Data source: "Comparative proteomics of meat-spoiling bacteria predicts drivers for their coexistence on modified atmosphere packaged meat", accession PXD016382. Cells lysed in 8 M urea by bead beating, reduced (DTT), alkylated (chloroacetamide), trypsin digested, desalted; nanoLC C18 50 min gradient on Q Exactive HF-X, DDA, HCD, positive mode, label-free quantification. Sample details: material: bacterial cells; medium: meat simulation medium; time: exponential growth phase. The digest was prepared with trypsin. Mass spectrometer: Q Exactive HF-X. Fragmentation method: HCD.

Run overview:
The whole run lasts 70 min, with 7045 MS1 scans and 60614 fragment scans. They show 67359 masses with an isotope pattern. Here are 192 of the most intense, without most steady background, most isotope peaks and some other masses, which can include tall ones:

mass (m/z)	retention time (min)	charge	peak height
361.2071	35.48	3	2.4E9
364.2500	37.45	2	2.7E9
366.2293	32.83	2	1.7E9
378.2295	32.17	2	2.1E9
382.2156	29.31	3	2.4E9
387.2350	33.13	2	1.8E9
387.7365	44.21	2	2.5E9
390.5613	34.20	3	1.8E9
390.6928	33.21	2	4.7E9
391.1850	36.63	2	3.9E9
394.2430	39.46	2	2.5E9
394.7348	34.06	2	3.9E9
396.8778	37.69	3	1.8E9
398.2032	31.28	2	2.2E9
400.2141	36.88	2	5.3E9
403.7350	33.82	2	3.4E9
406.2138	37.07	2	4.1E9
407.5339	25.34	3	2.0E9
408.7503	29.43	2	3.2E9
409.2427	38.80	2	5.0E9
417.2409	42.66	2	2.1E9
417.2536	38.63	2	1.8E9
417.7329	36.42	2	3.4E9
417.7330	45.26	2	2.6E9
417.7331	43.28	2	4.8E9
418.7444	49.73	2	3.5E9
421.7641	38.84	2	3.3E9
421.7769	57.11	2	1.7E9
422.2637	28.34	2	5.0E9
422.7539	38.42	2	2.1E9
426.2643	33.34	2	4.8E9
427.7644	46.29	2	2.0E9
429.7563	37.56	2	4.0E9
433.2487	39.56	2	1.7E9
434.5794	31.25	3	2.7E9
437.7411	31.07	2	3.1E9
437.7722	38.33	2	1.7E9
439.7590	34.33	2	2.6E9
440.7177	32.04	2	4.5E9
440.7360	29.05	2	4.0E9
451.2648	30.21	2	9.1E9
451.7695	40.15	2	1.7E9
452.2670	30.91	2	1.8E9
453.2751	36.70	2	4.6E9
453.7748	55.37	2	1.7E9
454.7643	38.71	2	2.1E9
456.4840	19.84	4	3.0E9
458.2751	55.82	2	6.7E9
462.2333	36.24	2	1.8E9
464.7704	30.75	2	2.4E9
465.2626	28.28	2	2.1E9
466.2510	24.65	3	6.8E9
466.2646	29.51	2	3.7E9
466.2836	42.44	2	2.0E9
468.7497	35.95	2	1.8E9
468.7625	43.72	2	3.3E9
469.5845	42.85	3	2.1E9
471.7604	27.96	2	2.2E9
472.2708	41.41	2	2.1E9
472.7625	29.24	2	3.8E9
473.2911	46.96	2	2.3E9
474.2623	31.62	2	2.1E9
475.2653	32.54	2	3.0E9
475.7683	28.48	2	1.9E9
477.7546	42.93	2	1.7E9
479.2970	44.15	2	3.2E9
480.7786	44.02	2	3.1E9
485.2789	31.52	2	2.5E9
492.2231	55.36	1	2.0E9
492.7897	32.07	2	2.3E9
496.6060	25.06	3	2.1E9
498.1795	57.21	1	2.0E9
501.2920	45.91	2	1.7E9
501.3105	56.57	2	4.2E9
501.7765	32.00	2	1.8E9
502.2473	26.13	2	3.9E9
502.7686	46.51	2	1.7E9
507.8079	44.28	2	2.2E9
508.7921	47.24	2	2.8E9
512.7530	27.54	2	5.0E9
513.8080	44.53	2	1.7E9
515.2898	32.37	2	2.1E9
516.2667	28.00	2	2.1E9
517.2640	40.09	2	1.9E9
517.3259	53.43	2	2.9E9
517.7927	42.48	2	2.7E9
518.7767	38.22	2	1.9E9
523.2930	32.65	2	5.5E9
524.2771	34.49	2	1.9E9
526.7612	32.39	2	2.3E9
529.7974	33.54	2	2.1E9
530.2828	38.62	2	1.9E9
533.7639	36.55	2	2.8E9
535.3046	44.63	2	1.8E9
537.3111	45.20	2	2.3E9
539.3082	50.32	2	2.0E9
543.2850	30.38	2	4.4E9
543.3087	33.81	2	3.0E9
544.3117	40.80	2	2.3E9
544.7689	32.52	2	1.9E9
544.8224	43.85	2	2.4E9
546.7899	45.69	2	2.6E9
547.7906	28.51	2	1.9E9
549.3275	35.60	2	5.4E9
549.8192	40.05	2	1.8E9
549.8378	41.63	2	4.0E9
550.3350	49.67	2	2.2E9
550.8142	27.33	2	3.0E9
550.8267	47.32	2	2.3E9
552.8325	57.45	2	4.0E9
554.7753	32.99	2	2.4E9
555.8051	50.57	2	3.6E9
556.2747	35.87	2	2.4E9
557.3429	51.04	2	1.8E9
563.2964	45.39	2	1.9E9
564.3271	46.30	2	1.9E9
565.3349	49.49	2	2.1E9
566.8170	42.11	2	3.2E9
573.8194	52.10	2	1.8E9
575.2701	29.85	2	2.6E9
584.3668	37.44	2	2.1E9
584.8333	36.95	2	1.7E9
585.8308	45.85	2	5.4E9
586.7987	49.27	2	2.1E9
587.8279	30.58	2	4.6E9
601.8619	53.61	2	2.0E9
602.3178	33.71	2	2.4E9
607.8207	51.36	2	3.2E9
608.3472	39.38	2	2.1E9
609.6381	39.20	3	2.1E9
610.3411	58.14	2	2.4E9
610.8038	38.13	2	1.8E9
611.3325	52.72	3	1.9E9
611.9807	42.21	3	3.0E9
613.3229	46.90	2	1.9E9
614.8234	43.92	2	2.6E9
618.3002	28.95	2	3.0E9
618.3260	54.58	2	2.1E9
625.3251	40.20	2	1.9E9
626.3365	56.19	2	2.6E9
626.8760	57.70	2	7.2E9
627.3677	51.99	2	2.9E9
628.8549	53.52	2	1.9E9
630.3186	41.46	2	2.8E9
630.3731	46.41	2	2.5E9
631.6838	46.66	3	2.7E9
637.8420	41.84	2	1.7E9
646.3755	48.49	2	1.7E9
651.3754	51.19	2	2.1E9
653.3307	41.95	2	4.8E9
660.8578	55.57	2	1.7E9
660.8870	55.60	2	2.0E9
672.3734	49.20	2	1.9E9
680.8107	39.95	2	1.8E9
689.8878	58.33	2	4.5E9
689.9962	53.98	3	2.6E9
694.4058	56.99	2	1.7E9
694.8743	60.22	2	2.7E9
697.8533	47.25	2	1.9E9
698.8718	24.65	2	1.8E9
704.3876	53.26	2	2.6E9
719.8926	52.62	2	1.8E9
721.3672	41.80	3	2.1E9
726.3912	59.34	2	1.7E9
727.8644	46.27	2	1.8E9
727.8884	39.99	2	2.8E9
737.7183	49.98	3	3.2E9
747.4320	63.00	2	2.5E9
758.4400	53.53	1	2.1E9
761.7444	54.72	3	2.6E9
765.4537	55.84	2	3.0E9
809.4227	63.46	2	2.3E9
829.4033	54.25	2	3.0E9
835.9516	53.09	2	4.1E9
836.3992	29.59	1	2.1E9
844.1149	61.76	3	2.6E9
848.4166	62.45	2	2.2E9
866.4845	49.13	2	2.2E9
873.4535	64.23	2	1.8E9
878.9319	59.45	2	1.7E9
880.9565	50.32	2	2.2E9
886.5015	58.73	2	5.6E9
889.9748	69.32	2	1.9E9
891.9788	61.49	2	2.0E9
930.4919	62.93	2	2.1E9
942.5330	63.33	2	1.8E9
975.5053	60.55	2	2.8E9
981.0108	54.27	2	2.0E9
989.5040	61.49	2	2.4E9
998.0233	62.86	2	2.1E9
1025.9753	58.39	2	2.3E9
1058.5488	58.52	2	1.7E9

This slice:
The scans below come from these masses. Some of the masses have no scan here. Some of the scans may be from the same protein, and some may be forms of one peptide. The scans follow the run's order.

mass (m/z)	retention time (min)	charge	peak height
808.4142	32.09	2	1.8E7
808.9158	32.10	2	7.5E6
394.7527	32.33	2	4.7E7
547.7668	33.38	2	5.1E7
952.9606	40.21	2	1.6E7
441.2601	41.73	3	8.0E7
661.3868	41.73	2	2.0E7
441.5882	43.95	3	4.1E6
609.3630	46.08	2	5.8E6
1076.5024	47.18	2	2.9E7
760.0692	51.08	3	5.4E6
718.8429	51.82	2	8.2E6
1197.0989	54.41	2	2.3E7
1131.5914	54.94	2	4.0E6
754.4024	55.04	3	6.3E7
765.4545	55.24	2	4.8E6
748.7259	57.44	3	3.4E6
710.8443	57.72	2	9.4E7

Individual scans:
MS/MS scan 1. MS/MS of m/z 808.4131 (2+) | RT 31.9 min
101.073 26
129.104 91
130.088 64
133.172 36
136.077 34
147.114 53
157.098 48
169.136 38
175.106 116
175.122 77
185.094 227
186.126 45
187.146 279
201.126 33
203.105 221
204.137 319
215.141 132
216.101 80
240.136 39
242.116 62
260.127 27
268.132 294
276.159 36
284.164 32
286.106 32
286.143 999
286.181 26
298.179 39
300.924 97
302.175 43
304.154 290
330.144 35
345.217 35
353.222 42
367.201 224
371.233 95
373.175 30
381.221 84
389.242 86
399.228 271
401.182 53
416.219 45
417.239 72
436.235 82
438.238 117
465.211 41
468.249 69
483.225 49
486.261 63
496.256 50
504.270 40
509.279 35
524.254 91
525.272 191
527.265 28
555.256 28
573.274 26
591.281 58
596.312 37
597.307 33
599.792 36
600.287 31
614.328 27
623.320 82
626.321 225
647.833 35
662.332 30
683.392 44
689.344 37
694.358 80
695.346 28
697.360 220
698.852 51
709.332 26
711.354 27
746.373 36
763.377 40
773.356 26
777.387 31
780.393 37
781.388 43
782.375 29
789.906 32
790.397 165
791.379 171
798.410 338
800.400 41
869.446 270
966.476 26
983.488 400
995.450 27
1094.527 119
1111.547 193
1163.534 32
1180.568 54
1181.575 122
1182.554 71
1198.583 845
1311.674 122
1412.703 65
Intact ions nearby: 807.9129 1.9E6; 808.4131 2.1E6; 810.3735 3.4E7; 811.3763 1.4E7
Peak assignments: imm. Q = 101.073 | y1-18 = 129.104 | y1-17 = 130.088 | imm. Y = 136.077 | y1 = 147.114 | b2-18 = 185.094 | y2-18 = 186.126 | int. TI-28 = 187.146 | int. IS = 201.126 | b2 = 203.105 | y2 = 204.137 | int. TI = 215.141 | int. SQ = 216.101 | int. ATS-18 = 242.116 | int. ATS = 260.127 | a3 = 276.159 | int. TIS-18 = 284.164 | b3-18 = 286.143 | int. TIS = 302.175 | b3 = 304.154 | int. SQN = 330.144 | y3 = 367.201 | a4 = 389.242 | b4-18 = 399.228 | int. SQNA = 401.182 | b4 = 417.239 | y4 = 438.238 | b5-18 = 486.261 | b5 = 504.270 | y5 = 525.272 | y12-17^2+ = 591.281 | y12^2+ = 599.792 | b6-18 = 614.328 | y6 = 626.321 | y7 = 697.360 | b7 = 746.373 | y8-18 = 780.393 | y8-17 = 781.388 | y8 = 798.410 | y9 = 869.446 | y10 = 983.488 | y11-17 = 1094.527 | y11 = 1111.547 | y12-18 = 1180.568 | y12-18 13C = 1181.575 | y12 = 1198.583 | y13 = 1311.674 | y14 = 1412.703
Rank 1: TTTISQNATATSAYGK as its M+1 isotope, probability 0.99
Protein: Serine protease, DegP/HtrA, do-like (C122C_1567, A0A9Q3STX5)

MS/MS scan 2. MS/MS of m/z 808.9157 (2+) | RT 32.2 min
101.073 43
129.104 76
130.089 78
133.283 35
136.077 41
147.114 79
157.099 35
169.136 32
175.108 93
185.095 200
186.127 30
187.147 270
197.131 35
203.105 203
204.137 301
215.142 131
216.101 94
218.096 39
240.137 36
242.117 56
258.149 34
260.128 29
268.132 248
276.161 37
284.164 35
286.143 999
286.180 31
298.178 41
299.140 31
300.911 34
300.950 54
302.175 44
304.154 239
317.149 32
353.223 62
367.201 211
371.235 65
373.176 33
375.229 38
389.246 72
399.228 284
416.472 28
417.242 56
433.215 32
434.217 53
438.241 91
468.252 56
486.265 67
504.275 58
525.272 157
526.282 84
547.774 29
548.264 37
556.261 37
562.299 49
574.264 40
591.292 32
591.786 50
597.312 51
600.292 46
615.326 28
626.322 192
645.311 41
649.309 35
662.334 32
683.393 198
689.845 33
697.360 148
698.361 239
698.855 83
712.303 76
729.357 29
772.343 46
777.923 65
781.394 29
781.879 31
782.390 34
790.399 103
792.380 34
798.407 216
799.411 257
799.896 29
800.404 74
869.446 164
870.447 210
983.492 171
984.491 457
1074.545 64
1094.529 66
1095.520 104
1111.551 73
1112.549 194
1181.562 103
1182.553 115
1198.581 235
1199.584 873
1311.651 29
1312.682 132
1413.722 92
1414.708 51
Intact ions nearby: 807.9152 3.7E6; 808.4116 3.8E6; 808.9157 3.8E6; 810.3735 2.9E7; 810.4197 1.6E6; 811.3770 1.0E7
Peak assignments: imm. Q = 101.073 | y1-18 = 129.104 | y1-17 = 130.089 | imm. Y = 136.077 | y1 = 147.114 | a2 = 175.108 | b2-18 = 185.095 | y2-18 = 186.127 | int. TI-28 = 187.147 | int. TI-18 = 197.131 | b2 = 203.105 | y2 = 204.137 | int. TI = 215.142 | int. SQ = 216.101 | int. ATS-18 = 242.117 | int. ATS = 260.128 | a3 = 276.161 | int. TIS-18 = 284.164 | b3-18 = 286.143 | int. TIS = 302.175 | b3 = 304.154 | y3 = 367.201 | a4 = 389.246 | b4-18 = 399.228 | b4 = 417.242 | y4 = 438.241 | b5-18 = 486.265 | b5 = 504.275 | y5 = 525.272 | y6 = 626.322 | y7 = 697.360 | y7 13C = 698.361 | b7-17 = 729.357 | y8 = 798.407 | y8 13C = 799.411 | y9 = 869.446 | y9 13C = 870.447 | y10 = 983.492 | y10 13C = 984.491 | y11-17 = 1094.529 | y11 = 1111.551 | y11 13C = 1112.549 | y12-17 = 1181.562 | y12 = 1198.581 | y12 13C = 1199.584
Rank 1: TTTISQNATATSAYGK as its M+2 isotope, probability 0.98
Protein: Serine protease, DegP/HtrA, do-like (C122C_1567, A0A9Q3STX5)

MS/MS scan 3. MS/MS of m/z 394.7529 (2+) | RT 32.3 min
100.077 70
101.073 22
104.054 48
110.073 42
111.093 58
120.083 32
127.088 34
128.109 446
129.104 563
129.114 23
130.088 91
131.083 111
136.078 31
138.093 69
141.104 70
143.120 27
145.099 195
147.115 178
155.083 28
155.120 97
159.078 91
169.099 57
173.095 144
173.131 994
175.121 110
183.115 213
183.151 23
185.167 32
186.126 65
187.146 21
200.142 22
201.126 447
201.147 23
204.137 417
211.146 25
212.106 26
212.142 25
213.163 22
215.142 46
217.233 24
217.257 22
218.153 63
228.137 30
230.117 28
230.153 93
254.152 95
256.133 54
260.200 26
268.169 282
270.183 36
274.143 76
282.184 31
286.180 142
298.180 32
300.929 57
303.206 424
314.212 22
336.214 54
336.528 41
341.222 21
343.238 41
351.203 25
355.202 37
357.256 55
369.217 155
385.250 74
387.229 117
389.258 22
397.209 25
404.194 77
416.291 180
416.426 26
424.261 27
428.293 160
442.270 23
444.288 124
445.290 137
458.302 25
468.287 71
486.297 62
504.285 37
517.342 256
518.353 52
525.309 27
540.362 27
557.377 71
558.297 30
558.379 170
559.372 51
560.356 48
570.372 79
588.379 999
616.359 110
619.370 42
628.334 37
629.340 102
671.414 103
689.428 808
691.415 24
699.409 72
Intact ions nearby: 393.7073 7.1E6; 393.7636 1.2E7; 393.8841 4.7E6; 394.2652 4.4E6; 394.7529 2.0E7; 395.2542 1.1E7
Peak assignments: y1-18 = 129.104 | y1-17 = 130.088 | int. TA-28 = 145.099 | y1 = 147.115 | int. TA-18 = 155.083 | int. TA = 173.095 | a2 = 173.131 | b2-18 = 183.115 | int. LV-28 = 185.167 | y2-18 = 186.126 | int. TL-28 = 187.146 | b2 = 201.126 | y2 = 204.137 | int. LV = 213.163 | int. TL = 215.142 | b3-18 = 254.152 | int. TAT-18 = 256.133 | int. LVG = 270.183 | int. TAT = 274.143 | y3-17 = 286.180 | y3 = 303.206 | int. TLV = 314.212 | y7-18^2+ = 336.214 | b4-18 = 355.202 | int. ATLV = 385.250 | int. TATL = 387.229 | y4 = 416.291 | a5 = 458.302 | b5-18 = 468.287 | b5 = 486.297 | y5 = 517.342 | y6-18 = 570.372 | y6 = 588.379 | y7-18 = 671.414 | y7 = 689.428
Rank 1: VTATLVGK, probability 0.99
Protein: Serine protease, DegP/HtrA, do-like (C122C_1567, A0A9Q3STX5)

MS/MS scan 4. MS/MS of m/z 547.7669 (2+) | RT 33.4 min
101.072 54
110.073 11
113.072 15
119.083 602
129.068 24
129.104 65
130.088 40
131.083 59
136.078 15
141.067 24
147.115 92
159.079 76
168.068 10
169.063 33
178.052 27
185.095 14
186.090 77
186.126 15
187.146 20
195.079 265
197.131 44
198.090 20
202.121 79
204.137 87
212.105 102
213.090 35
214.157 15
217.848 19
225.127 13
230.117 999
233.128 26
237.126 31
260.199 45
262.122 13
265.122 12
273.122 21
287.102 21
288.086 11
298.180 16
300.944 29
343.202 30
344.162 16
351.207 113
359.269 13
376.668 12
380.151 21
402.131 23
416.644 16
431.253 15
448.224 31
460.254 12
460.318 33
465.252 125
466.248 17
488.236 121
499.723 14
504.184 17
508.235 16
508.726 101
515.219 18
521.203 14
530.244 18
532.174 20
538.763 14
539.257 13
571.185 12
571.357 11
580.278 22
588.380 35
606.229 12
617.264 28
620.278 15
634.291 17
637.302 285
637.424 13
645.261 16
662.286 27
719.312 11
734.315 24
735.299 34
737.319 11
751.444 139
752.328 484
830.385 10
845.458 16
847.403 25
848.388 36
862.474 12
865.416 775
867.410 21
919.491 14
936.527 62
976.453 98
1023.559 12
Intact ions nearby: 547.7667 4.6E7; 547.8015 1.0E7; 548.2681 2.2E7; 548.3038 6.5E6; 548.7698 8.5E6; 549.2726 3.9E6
Peak assignments: imm. Q = 101.072 | y1-18 = 129.104 | y1-17 = 130.088 | y1 = 147.115 | y2-18 = 186.126 | a2 = 202.121 | y2 = 204.137 | b2-18 = 212.105 | b2-17 = 213.090 | b2 = 230.117 | int. NF = 262.122 | int. GDN = 287.102 | int. DGD = 288.086 | b3 = 343.202 | y3 = 351.207 | y7^2+ = 376.668 | int. DGDN = 402.131 | y4-17 = 448.224 | y4 = 465.252 | y9-18^2+ = 488.236 | precursor-18^2+ = 538.763 | precursor-17^2+ = 539.257 | y5 = 580.278 | y6-17 = 620.278 | y6 = 637.302 | y7-18 = 734.315 | y7-17 = 735.299 | y7 = 752.328 | y8-18 = 847.403 | y8-17 = 848.388 | y8 = 865.416 | y9-17 = 976.453
Rank 1: TQIDGDNFGK, probability 0.99
Protein: ABC-type multidrug transport system, ATPase component (C122C_1715, A0A9Q3SXB7)

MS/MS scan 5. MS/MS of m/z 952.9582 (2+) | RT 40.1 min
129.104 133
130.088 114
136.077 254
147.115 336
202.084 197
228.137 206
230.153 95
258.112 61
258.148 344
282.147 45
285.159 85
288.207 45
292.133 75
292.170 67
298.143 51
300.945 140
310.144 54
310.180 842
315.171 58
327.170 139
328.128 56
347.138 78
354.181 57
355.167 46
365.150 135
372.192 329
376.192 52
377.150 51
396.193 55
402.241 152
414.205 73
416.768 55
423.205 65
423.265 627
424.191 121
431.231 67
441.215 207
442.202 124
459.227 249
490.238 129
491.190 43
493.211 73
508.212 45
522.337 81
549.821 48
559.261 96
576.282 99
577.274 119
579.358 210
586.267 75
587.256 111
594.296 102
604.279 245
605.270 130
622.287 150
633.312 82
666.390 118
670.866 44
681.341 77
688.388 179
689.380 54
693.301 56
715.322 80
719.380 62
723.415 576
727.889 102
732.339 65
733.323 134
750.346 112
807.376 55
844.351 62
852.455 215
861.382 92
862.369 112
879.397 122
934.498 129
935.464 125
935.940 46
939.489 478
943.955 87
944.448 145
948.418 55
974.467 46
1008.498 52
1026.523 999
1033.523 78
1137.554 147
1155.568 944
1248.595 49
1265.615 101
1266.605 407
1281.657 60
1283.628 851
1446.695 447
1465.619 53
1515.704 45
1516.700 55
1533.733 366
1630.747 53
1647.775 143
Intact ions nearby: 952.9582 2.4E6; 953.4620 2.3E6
Peak assignments: y1-18 = 129.104 | y1-17 = 130.088 | imm. Y = 136.077 | y1 = 147.115 | int. NS = 202.084 | int. IN = 228.137 | a3 = 230.153 | int. QE = 258.112 | b3 = 258.148 | int. GIN = 285.159 | int. YQ = 292.133 | y2-18 = 292.170 | y2 = 310.180 | int. INS = 315.171 | int. NSY-18 = 347.138 | b4-18 = 354.181 | b4-17 = 355.167 | int. NSY = 365.150 | b4 = 372.192 | y3 = 423.265 | a5 = 431.231 | b5-18 = 441.215 | b5-17 = 442.202 | b5 = 459.227 | int. NSYQ = 493.211 | int. SYQE = 508.212 | y4 = 522.337 | y5 = 579.358 | a6 = 594.296 | b6-18 = 604.279 | b6-17 = 605.270 | b6 = 622.287 | y12-18^2+ = 633.312 | y6 = 666.390 | y7 = 723.415 | b7-18 = 732.339 | b7-17 = 733.323 | b7 = 750.346 | y8 = 852.455 | b8-18 = 861.382 | b8-17 = 862.369 | b8 = 879.397 | y9 = 939.489 | precursor-18^2+ = 943.955 | precursor-17^2+ = 944.448 | b9-18 = 948.418 | y10 = 1026.523 | y11-18 = 1137.554 | y11 = 1155.568 | y12-18 = 1265.615 | y12-17 = 1266.605 | y12 = 1283.628 | y13 = 1446.695 | b15-17 = 1465.619 | y14-18 = 1515.704 | y14-17 = 1516.700 | y14 = 1533.733 | y15-17 = 1630.747 | y15 = 1647.775
Rank 1: SGINSYQESSEGSGVIYK, probability 0.99
Protein: Serine protease, DegP/HtrA, do-like (C122C_1567, A0A9Q3STX5)

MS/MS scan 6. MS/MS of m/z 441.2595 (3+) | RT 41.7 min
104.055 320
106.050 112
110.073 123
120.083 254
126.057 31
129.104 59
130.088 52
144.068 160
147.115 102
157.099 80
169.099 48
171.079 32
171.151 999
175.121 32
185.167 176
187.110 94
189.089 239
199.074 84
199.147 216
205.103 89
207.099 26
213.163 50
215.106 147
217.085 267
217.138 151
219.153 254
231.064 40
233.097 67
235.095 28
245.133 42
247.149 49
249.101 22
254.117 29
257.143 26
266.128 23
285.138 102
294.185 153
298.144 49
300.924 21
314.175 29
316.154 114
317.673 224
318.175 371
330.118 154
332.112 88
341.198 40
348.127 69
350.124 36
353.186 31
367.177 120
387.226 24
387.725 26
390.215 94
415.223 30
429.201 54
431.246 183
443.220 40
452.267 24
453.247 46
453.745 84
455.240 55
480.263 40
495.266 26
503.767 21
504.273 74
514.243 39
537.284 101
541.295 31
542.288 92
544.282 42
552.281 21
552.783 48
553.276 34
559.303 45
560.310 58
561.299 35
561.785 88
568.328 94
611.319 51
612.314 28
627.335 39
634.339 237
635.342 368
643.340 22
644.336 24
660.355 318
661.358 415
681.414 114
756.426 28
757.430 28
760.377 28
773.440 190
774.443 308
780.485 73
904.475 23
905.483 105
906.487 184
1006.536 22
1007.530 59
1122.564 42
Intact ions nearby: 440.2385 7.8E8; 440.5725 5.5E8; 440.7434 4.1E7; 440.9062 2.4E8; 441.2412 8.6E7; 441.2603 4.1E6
Peak assignments: imm. H = 110.073 | y1-18 = 129.104 | y1-17 = 130.088 | y1 = 147.115 | a2 = 185.167 | y2-17 = 187.110 | b2 = 213.163 | y3 = 341.198 | b4 = 443.220 | y4 = 455.240 | b5 = 542.288 | y5 = 568.328 | y6 = 681.414 | y7 = 780.485
Rank 1: LVDDVVIINHGK, probability 0.90
Protein: ABC-type multidrug transport system, ATPase component (C122C_1715, A0A9Q3SXB7)
Likely interfering peptide: VVDTMITQHFK [z=3] - b2 = 199.147 | y2 = 294.185 | b3 = 314.175 | b4 = 415.223 | y3 = 431.246 | y4 = 559.303 | y5 = 660.355 | y6 = 773.440

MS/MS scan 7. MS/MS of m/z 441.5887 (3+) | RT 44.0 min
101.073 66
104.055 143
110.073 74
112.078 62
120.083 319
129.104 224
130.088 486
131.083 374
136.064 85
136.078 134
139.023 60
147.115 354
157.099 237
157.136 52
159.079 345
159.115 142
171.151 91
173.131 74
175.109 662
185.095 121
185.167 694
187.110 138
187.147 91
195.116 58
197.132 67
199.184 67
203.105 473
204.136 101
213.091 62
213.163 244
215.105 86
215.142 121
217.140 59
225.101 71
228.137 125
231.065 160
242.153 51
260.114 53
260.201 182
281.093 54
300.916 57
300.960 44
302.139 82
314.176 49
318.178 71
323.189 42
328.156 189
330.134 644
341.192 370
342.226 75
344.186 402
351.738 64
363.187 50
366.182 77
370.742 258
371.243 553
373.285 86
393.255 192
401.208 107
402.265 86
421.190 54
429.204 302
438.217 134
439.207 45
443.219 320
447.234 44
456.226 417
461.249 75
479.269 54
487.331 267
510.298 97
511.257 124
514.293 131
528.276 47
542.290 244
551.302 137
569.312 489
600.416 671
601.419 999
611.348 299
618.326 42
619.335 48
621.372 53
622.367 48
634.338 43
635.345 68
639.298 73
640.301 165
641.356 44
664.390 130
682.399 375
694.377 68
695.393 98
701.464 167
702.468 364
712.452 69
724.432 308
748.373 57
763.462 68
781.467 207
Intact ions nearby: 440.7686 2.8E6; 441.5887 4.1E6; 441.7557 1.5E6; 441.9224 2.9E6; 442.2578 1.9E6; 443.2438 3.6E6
Relative to scan 6, this peptide measures about 0.99 Da heavier. The peaks in common include that scan's b2, b4, b5 and y1. Moved by the same mass: that scan's y4 to 456.226, y5 to 569.312, y6 to 682.399, y7 to 781.467.
Peak assignments: imm. H = 110.073 | y1-18 = 129.104 | y1-17 = 130.088 | y1 = 147.115 | a2 = 185.167 | y2-17 = 187.110 | y2 = 204.136 | b2 = 213.163 | int. DVV = 314.176 | y3-18 = 323.189 | int. VDD = 330.134 | int. IN[Deamidated]H = 366.182 | int. VDDV = 429.204 | y4-18 = 438.217 | b4 = 443.219 | y4 = 456.226 | int. IIN[Deamidated]H = 479.269 | a5 = 514.293 | b5 = 542.290 | b10-18^2+ = 551.302 | y5 = 569.312 | b6 = 641.356 | y6 = 682.399 | y7 = 781.467
Rank 1: LVDDVVIIN[Deamidated]HGK, probability 0.99
Protein: ABC-type multidrug transport system, ATPase component (C122C_1715, A0A9Q3SXB7)

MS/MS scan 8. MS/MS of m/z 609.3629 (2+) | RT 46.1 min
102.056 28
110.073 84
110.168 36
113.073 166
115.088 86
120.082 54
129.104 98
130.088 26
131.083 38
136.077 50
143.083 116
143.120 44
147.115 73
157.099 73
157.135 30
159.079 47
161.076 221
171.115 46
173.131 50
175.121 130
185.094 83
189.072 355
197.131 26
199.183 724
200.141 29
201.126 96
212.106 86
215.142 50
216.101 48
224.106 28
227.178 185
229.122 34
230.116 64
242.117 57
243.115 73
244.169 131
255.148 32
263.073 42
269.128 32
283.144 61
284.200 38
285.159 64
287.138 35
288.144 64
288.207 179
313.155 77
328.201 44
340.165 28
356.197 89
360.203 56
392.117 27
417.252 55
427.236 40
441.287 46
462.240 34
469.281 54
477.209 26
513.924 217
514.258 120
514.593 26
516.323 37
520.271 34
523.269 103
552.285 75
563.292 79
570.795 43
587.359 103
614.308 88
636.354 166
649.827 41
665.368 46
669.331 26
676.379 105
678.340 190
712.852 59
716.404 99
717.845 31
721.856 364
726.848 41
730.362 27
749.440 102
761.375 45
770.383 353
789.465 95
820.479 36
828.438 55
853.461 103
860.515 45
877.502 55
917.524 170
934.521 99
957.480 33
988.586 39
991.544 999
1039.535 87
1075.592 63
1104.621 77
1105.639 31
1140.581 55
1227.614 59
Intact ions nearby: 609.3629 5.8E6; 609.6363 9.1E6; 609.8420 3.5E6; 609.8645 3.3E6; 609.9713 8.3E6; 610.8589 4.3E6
Peak assignments: imm. Y = 136.077 | y1 = 175.121 | a2 = 199.183 | b2 = 227.178 | b3 = 284.200 | int. IGGG = 285.159 | y3 = 360.203 | a6 = 441.287 | int. LYGQ = 462.240 | b6 = 469.281 | y4 = 523.269 | y5 = 636.354 | y6 = 749.440 | y7 = 820.479 | y8 = 877.502 | y9 = 934.521 | y10 = 991.544 | y11 = 1104.621
Rank 1: IIGGGAILYGQR, probability 0.99
Protein: Serine protease, DegP/HtrA, do-like (C122C_1567, A0A9Q3STX5)

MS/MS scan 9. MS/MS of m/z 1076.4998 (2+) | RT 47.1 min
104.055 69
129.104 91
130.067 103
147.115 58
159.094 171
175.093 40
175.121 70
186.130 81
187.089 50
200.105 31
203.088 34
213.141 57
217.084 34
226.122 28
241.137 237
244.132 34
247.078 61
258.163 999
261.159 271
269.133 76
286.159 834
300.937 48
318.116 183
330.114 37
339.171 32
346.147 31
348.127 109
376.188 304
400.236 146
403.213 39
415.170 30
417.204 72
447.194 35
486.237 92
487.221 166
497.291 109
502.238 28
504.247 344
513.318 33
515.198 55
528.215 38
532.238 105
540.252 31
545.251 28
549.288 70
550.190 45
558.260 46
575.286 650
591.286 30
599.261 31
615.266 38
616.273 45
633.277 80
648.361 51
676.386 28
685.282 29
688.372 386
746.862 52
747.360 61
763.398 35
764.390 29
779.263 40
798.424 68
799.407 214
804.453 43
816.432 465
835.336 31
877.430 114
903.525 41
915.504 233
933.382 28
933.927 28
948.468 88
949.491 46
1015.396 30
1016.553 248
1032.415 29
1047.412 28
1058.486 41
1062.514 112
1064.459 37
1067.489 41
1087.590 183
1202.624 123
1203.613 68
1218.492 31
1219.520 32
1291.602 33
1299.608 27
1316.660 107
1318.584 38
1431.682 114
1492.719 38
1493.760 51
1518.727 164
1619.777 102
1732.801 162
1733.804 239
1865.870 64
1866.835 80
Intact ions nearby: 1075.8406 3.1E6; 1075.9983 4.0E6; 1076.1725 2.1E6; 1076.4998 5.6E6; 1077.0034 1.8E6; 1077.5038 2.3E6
Peak assignments: imm. M = 104.055 | y1-18 = 129.104 | y1 = 147.115 | imm. W = 159.094 | int. AQ = 200.105 | int. DT = 217.084 | y2-17 = 244.132 | int. MD = 247.078 | a2 = 258.163 | y2 = 261.159 | b2 = 286.159 | int. MDT-18 = 330.114 | int. VMD = 346.147 | int. MDT = 348.127 | y3 = 376.188 | b3 = 417.204 | int. VMDT = 447.194 | y4-18 = 486.237 | y4-17 = 487.221 | y4 = 504.247 | y5-17 = 558.260 | y5 = 575.286 | b5-18 = 615.266 | b5-18 13C = 616.273 | b5 = 633.277 | y6 = 688.372 | y7-18 = 798.424 | y7-17 = 799.407 | y7 = 816.432 | b7 = 835.336 | y8 = 915.504 | y9 = 1016.553 | precursor-17^2+ = 1067.489 | y10 = 1087.590 | y11 = 1202.624 | b11-18 = 1218.492 | y12 = 1316.660 | y13 = 1431.682 | y14 = 1518.727 | y15 = 1619.777
Rank 1: WVMDTSDNDATVQLAQDNK as its M+1 isotope, probability 0.99
Protein: ABC-type multidrug transport system, ATPase component (C122C_1715, A0A9Q3SXB7)

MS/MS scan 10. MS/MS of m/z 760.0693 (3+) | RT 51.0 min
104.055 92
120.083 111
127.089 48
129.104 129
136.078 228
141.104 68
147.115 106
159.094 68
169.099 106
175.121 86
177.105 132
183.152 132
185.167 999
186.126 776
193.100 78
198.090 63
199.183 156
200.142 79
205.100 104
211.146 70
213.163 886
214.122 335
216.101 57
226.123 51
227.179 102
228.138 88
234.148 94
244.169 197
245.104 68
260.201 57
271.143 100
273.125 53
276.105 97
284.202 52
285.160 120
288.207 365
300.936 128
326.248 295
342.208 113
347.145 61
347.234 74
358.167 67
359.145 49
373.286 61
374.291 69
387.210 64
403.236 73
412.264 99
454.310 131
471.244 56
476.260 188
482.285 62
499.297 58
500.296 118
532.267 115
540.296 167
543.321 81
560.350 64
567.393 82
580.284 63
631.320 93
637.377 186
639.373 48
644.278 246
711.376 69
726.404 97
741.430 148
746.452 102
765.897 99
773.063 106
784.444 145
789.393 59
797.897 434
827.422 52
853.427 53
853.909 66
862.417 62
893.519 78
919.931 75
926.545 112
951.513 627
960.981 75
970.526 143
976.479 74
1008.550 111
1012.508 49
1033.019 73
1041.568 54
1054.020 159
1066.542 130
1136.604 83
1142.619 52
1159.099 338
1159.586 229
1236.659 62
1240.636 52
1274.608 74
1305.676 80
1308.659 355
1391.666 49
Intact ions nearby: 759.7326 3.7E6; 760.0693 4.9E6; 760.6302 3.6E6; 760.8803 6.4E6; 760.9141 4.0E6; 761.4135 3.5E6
Peak assignments: imm. M = 104.055 | y1 = 175.121 | a2 = 185.167 | b2 = 213.163 | int. NGL = 285.160 | y2 = 288.207 | b3 = 326.248 | int. ILD = 342.208 | int. LDE = 358.167 | int. PM[Oxidation]N = 359.145 | y3 = 403.236 | y8^2+ = 476.260 | y4 = 540.296 | int. PM[Oxidation]NGLD = 644.278 | y6 = 726.404 | y14-64^2+ = 765.897 | y14^2+ = 797.897 | y15-17^2+ = 853.909 | y15^2+ = 862.417 | y16^2+ = 919.931 | y8 = 951.513 | y17^2+ = 976.479 | y18^2+ = 1033.019 | y9 = 1066.542 | y11 = 1236.659 | b12-18 = 1308.659
Rank 1: LVILDEPM[Oxidation]NGLDPQSVHDLR as its M+1 isotope, probability 0.98
Protein: ABC-type multidrug transport system, ATPase component (C122C_1715, A0A9Q3SXB7)

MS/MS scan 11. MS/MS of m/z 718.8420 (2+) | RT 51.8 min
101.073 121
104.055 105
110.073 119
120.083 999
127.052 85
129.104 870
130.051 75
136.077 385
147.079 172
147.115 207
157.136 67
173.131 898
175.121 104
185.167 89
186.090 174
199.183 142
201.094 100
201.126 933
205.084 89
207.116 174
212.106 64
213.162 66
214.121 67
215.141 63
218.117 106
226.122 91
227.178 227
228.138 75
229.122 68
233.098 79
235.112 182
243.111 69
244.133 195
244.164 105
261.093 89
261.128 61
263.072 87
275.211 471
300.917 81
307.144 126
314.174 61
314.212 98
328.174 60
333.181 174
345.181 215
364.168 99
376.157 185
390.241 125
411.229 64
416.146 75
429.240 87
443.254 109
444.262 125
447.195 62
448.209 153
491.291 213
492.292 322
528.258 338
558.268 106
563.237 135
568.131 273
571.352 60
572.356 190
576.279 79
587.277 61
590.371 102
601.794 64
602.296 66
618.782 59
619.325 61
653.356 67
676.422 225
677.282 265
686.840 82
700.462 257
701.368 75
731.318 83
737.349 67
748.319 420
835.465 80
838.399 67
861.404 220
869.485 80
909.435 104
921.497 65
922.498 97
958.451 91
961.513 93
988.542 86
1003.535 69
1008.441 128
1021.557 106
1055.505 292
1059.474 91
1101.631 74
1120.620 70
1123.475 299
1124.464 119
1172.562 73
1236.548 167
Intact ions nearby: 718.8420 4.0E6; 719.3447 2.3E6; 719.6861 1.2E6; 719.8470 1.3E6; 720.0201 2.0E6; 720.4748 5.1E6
Peak assignments: imm. M = 104.055 | y1-18 = 130.051 | a2 = 173.131 | b2 = 201.126 | y2 = 205.084 | b3 = 314.212 | y3 = 333.181 | int. LDM[Oxidation] = 376.157 | b4-18 = 411.229 | int. ANDD = 416.146 | b4 = 429.240 | int. DM[Oxidation]LA = 447.195 | y4 = 448.209 | b5-18 = 558.268 | y5 = 563.237 | b5 = 576.279 | y11^2+ = 618.782 | y6 = 677.282 | precursor-64^2+ = 686.840 | y7 = 748.319 | y8 = 861.404 | y9 = 1008.441 | y10-64 = 1059.474 | y10 = 1123.475 | y11-64 = 1172.562 | y11 = 1236.548
Rank 1: SLLDM[Oxidation]LANDDKGE, probability 0.99
Protein: ABC-type multidrug transport system, ATPase component (C122C_1715, A0A9Q3SXB7)

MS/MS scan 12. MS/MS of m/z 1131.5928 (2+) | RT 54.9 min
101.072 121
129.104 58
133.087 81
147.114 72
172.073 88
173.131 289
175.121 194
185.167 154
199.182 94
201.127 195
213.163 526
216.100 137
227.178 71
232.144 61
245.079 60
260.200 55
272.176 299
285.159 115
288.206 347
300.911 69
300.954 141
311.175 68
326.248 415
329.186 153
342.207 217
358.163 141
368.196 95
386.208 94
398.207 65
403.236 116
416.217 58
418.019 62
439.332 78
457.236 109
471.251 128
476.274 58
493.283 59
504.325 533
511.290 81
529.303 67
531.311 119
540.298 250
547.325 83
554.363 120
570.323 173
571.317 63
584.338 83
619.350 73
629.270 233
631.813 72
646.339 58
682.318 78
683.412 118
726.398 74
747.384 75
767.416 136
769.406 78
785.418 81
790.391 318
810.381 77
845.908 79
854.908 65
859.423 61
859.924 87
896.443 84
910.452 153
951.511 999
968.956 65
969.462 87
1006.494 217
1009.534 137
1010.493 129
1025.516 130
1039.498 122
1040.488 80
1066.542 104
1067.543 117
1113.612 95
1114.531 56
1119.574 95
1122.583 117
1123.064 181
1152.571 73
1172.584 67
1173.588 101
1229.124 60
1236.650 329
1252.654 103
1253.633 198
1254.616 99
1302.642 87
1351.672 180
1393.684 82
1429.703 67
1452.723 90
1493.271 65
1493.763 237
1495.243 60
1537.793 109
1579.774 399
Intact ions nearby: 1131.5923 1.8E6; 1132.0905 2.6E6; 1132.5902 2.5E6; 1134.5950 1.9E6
Peak assignments: imm. Q = 101.072 | y1 = 175.121 | a2 = 185.167 | b2 = 213.163 | y2 = 288.206 | b3 = 326.248 | int. ILD = 342.207 | int. LDE = 358.163 | y3-17 = 386.208 | y3 = 403.236 | b4 = 439.332 | int. ILDE = 471.251 | y4 = 540.298 | b5 = 554.363 | int. PMN[Deamidated]GLD = 629.270 | b6 = 683.412 | y6 = 726.398 | y14^2+ = 790.391 | y15-18^2+ = 845.908 | y15^2+ = 854.908 | y8 = 951.511 | y18^2+ = 1025.516 | y9 = 1066.542 | y9 13C = 1067.543 | precursor-18^2+ = 1122.583 | y11 = 1236.650 | y12 = 1351.672 | y14 = 1579.774
Rank 1: LVILDEPMN[Deamidated]GLDPQSVHDLR, probability 0.99
Protein: ABC-type multidrug transport system, ATPase component (C122C_1715, A0A9Q3SXB7)

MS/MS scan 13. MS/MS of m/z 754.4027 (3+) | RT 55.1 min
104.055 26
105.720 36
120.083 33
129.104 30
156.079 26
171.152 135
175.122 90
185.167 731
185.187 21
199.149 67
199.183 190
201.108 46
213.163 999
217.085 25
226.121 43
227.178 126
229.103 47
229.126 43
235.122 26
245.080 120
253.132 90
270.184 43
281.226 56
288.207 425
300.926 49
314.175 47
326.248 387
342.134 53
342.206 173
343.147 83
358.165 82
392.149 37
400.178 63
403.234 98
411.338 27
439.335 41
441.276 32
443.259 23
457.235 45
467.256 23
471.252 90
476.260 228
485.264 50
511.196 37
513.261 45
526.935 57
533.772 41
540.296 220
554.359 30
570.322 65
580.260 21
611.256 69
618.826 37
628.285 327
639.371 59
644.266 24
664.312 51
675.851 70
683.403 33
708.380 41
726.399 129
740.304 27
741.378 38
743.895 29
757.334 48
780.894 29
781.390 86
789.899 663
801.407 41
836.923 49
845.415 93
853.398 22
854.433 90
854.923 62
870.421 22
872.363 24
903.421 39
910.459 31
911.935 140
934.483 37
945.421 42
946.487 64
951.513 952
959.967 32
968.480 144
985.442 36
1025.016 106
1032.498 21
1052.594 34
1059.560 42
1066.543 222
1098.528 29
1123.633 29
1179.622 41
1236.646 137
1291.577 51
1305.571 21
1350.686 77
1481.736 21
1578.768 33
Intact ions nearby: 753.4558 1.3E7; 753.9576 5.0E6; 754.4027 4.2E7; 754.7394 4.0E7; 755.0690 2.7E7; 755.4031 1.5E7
Compared with scan 12, this peptide measures about 0.98 Da lighter. The peaks in common include that scan's y1, y2, y3, y4, y6, y8, y9 and y11. Moved by the same mass, divided by the ion's charge: that scan's y12 to 1350.686, y14^2+ to 789.899, y18^2+ to 1025.016.
Peak assignments: imm. M = 104.055 | y1 = 175.122 | a2 = 185.167 | int. IL-28 = 199.183 | int. PM-28 = 201.108 | b2 = 213.163 | int. DE-28 = 217.085 | int. PQ = 226.121 | int. IL = 227.178 | int. PM = 229.103 | int. DE = 245.080 | y2 = 288.207 | b3 = 326.248 | int. DEP = 342.134 | int. ILD = 342.206 | int. PMN = 343.147 | int. LDE = 358.165 | y3 = 403.234 | a4 = 411.338 | b4 = 439.335 | int. VILD = 441.276 | y8-18^2+ = 467.256 | int. ILDE = 471.252 | y8^2+ = 476.260 | y9^2+ = 533.772 | y4 = 540.296 | b5 = 554.359 | y11^2+ = 618.826 | int. PMNGLD = 628.285 | y5 = 639.371 | int. PQSVHD = 664.312 | y12^2+ = 675.851 | b6 = 683.403 | y6-18 = 708.380 | y6 = 726.399 | y13^2+ = 741.378 | y14-18^2+ = 780.894 | y14-17^2+ = 781.390 | y14^2+ = 789.899 | y15-18^2+ = 845.415 | y16-17^2+ = 903.421 | y16^2+ = 911.935 | y8-17 = 934.483 | y8 = 951.513 | y17-17^2+ = 959.967 | y17^2+ = 968.480 | y18^2+ = 1025.016 | y9 = 1066.543 | y10 = 1179.622 | y11 = 1236.646 | y12 = 1350.686 | y13 = 1481.736
Rank 1: LVILDEPMNGLDPQSVHDLR, probability 0.99
Protein: ABC-type multidrug transport system, ATPase component (C122C_1715, A0A9Q3SXB7)

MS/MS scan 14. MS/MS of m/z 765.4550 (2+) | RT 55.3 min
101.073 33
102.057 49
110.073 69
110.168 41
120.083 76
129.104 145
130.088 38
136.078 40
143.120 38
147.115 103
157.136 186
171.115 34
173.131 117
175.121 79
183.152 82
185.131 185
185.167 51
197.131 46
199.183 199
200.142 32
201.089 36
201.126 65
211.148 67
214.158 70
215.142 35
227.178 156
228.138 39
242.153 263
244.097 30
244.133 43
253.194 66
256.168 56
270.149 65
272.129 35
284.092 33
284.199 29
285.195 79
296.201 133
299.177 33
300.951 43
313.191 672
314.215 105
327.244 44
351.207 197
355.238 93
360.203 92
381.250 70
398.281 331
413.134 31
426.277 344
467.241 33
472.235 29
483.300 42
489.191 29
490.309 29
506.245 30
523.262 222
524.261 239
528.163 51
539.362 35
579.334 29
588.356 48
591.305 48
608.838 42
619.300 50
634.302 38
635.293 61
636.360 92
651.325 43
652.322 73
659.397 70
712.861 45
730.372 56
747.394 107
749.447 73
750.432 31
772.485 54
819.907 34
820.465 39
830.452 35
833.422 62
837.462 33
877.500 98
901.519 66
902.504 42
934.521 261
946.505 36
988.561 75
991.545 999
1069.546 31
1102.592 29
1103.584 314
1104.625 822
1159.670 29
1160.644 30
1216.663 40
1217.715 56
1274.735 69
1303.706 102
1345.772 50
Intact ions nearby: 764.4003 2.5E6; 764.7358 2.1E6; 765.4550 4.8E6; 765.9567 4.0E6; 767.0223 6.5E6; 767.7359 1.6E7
Compared with scan 8, this peptide measures about 312.18 Da heavier. The peaks in common include scan 8's y1, y3, y5, y6, y8, y9, y10 and y11. Moved by the same mass: that scan's b2 to 539.362 (b6 here).
Peak assignments: imm. Q = 101.073 | imm. Y = 136.078 | int. GI-28 = 143.120 | a2 = 157.136 | int. GI = 171.115 | y1 = 175.121 | b2 = 185.131 | int. II-28 = 199.183 | int. II = 227.178 | int. IGG = 228.138 | int. IAG = 242.153 | b3 = 256.168 | int. GII = 284.199 | a4 = 285.195 | int. GGAI = 299.177 | b4 = 313.191 | int. IAGI = 355.238 | y3 = 360.203 | a5 = 398.281 | b5 = 426.277 | y4-17 = 506.245 | b6 = 539.362 | y5 = 636.360 | y6 = 749.447 | y8 = 877.500 | y9 = 934.521 | y10 = 991.545 | y11 = 1104.625 | y12 = 1217.715 | y13 = 1274.735 | y14 = 1345.772
Rank 1: AIAGIIGGGAILYGQR, probability 0.99
Protein: Serine protease, DegP/HtrA, do-like (C122C_1567, A0A9Q3STX5)

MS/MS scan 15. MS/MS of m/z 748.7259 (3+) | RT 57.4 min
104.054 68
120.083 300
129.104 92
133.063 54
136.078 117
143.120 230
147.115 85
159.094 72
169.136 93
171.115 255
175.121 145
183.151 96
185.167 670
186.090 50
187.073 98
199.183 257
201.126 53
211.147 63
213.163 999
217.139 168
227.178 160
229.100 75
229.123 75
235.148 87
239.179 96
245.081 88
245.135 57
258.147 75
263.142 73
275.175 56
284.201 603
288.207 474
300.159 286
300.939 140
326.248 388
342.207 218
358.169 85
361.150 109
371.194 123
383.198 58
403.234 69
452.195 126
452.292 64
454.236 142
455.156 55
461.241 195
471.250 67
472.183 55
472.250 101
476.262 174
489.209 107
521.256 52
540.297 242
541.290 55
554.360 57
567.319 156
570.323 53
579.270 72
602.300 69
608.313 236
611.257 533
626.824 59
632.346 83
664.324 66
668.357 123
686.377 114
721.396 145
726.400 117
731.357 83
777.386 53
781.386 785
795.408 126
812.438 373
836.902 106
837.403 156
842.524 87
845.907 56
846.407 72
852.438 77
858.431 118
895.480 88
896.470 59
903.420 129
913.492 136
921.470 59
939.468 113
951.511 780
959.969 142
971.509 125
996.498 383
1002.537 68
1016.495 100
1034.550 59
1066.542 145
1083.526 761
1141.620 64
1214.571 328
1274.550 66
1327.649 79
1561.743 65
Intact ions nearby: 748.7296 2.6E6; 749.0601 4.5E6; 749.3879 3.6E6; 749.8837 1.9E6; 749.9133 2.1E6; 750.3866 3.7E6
Against scan 13, this peptide measures about 17.03 Da lighter. The peaks in common include scan 13's y1, y2, y3, y4, y6, y8, y8^2+ and y9. Shifted by that mass, divided by the ion's charge: that scan's y14^2+ to 781.386, y16^2+ to 903.420, y17^2+ to 959.969.
Peak assignments: imm. M = 104.054 | y1 = 175.121 | a2 = 185.167 | b2 = 213.163 | y2 = 288.207 | b3 = 326.248 | int. ILD = 342.207 | int. LDE = 358.169 | int. GLDP = 383.198 | y3 = 403.234 | int. LDPQ = 454.236 | int. ILDE = 471.250 | y8^2+ = 476.262 | y4 = 540.297 | b5 = 554.360 | int. PMN[Ammonia-loss]GLD = 611.257 | y6 = 726.400 | y14^2+ = 781.386 | y15-18^2+ = 836.902 | y15-18^2+ 13C = 837.403 | y15^2+ = 845.907 | y15^2+ 13C = 846.407 | y16^2+ = 903.420 | b17^2+ = 921.470 | y8 = 951.511 | y17^2+ = 959.969 | y9 = 1066.542
Rank 1: LVILDEPMN[Ammonia-loss]GLDPQSVHDLR, probability 0.65
Protein: ABC-type multidrug transport system, ATPase component (C122C_1715, A0A9Q3SXB7), if the peptide is right

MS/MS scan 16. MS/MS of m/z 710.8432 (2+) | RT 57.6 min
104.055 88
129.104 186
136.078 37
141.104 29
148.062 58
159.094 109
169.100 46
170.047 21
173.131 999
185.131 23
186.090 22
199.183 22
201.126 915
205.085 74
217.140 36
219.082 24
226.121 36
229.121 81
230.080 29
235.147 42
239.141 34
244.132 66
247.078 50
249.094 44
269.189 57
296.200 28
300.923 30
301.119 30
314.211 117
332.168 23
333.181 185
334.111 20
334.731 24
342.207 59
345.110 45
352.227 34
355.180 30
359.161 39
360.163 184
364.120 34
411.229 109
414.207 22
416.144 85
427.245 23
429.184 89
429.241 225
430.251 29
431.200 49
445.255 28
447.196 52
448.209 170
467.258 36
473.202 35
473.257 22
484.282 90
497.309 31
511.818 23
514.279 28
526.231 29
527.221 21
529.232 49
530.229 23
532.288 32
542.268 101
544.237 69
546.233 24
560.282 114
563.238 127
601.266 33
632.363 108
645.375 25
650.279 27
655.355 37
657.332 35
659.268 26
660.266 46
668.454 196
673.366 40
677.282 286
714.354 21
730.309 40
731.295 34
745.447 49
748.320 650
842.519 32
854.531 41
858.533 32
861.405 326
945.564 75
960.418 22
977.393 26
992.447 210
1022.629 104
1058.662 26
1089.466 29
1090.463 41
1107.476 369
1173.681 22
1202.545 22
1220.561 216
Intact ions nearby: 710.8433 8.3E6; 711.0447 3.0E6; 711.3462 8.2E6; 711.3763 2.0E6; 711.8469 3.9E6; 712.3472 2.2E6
Compared with scan 11, this peptide measures about 16.00 Da lighter. Shared peaks include scan 11's b4, y2, y3, y4, y5, y6, y7 and y8. Moved by the same mass: scan 11's b5 to 560.282, y9 to 992.447, y10 to 1107.476, y11 to 1220.561.
Peak assignments: imm. M = 104.055 | y1 = 148.062 | a2 = 173.131 | int. LA = 185.131 | int. AN = 186.090 | b2 = 201.126 | y2 = 205.085 | int. DM-28 = 219.082 | int. LD = 229.121 | int. ND = 230.080 | int. DK = 244.132 | int. DM = 247.078 | b3-18 = 296.200 | int. AND = 301.119 | b3 = 314.211 | y3 = 333.181 | int. LLD = 342.207 | int. NDD = 345.110 | int. DDK = 359.161 | int. LDM = 360.163 | b4-18 = 411.229 | int. ANDD = 416.144 | b4 = 429.241 | int. DMLA = 431.200 | y4 = 448.209 | int. NDDK = 473.202 | a5 = 532.288 | b5-18 = 542.268 | b5 = 560.282 | y5 = 563.238 | a6 = 645.375 | b6-18 = 655.355 | y6-18 = 659.268 | b6 = 673.366 | y6 = 677.282 | y7-18 = 730.309 | y7-17 = 731.295 | y7 = 748.320 | y8 = 861.405 | y9 = 992.447 | y10-18 = 1089.466 | y10 = 1107.476 | y11-18 = 1202.545 | y11 = 1220.561
Rank 1: SLLDMLANDDKGE, probability 0.99
Protein: ABC-type multidrug transport system, ATPase component (C122C_1715, A0A9Q3SXB7)

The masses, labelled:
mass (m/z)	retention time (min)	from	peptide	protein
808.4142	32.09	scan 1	TTTISQNATATSAYGK as its M+1 isotope	Serine protease, DegP/HtrA, do-like (A0A9Q3STX5)
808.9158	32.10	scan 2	TTTISQNATATSAYGK as its M+2 isotope	Serine protease, DegP/HtrA, do-like (A0A9Q3STX5)
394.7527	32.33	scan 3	VTATLVGK	Serine protease, DegP/HtrA, do-like (A0A9Q3STX5)
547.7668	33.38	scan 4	TQIDGDNFGK	ABC-type multidrug transport system, ATPase component (A0A9Q3SXB7)
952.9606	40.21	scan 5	SGINSYQESSEGSGVIYK	Serine protease, DegP/HtrA, do-like (A0A9Q3STX5)
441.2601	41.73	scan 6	LVDDVVIINHGK	ABC-type multidrug transport system, ATPase component (A0A9Q3SXB7)
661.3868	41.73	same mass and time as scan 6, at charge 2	LVDDVVIINHGK	ABC-type multidrug transport system, ATPase component (A0A9Q3SXB7)
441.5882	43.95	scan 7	LVDDVVIIN[Deamidated]HGK	ABC-type multidrug transport system, ATPase component (A0A9Q3SXB7)
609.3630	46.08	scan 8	IIGGGAILYGQR	Serine protease, DegP/HtrA, do-like (A0A9Q3STX5)
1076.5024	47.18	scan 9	WVMDTSDNDATVQLAQDNK as its M+1 isotope	ABC-type multidrug transport system, ATPase component (A0A9Q3SXB7)
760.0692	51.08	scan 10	LVILDEPM[Oxidation]NGLDPQSVHDLR as its M+1 isotope	ABC-type multidrug transport system, ATPase component (A0A9Q3SXB7)
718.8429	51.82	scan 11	SLLDM[Oxidation]LANDDKGE	ABC-type multidrug transport system, ATPase component (A0A9Q3SXB7)
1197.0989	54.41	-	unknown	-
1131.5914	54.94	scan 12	LVILDEPMN[Deamidated]GLDPQSVHDLR	ABC-type multidrug transport system, ATPase component (A0A9Q3SXB7)
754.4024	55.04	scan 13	LVILDEPMNGLDPQSVHDLR	ABC-type multidrug transport system, ATPase component (A0A9Q3SXB7)
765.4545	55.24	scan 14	AIAGIIGGGAILYGQR	Serine protease, DegP/HtrA, do-like (A0A9Q3STX5)
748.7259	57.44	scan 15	LVILDEPMN[Ammonia-loss]GLDPQSVHDLR (uncertain)	ABC-type multidrug transport system, ATPase component (A0A9Q3SXB7), if the peptide is right
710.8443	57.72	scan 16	SLLDMLANDDKGE	ABC-type multidrug transport system, ATPase component (A0A9Q3SXB7)

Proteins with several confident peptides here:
- Scans 1, 2, 3, 5, 8 and 14: 5 peptides of Serine protease, DegP/HtrA, do-like (C122C_1567, A0A9Q3STX5). These scans cover residues 14-29, 48-63, 77-94 and 125-132 of its 379 residues.
- Scans 4, 6, 7, 9, 10, 11, 12, 13 and 16: 5 peptides of ABC-type multidrug transport system, ATPase component (C122C_1715, A0A9Q3SXB7). These scans cover residues 117-126, 152-171, 197-208, 226-244 and 289-301 of its 301 residues. Scan 15 may belong here too.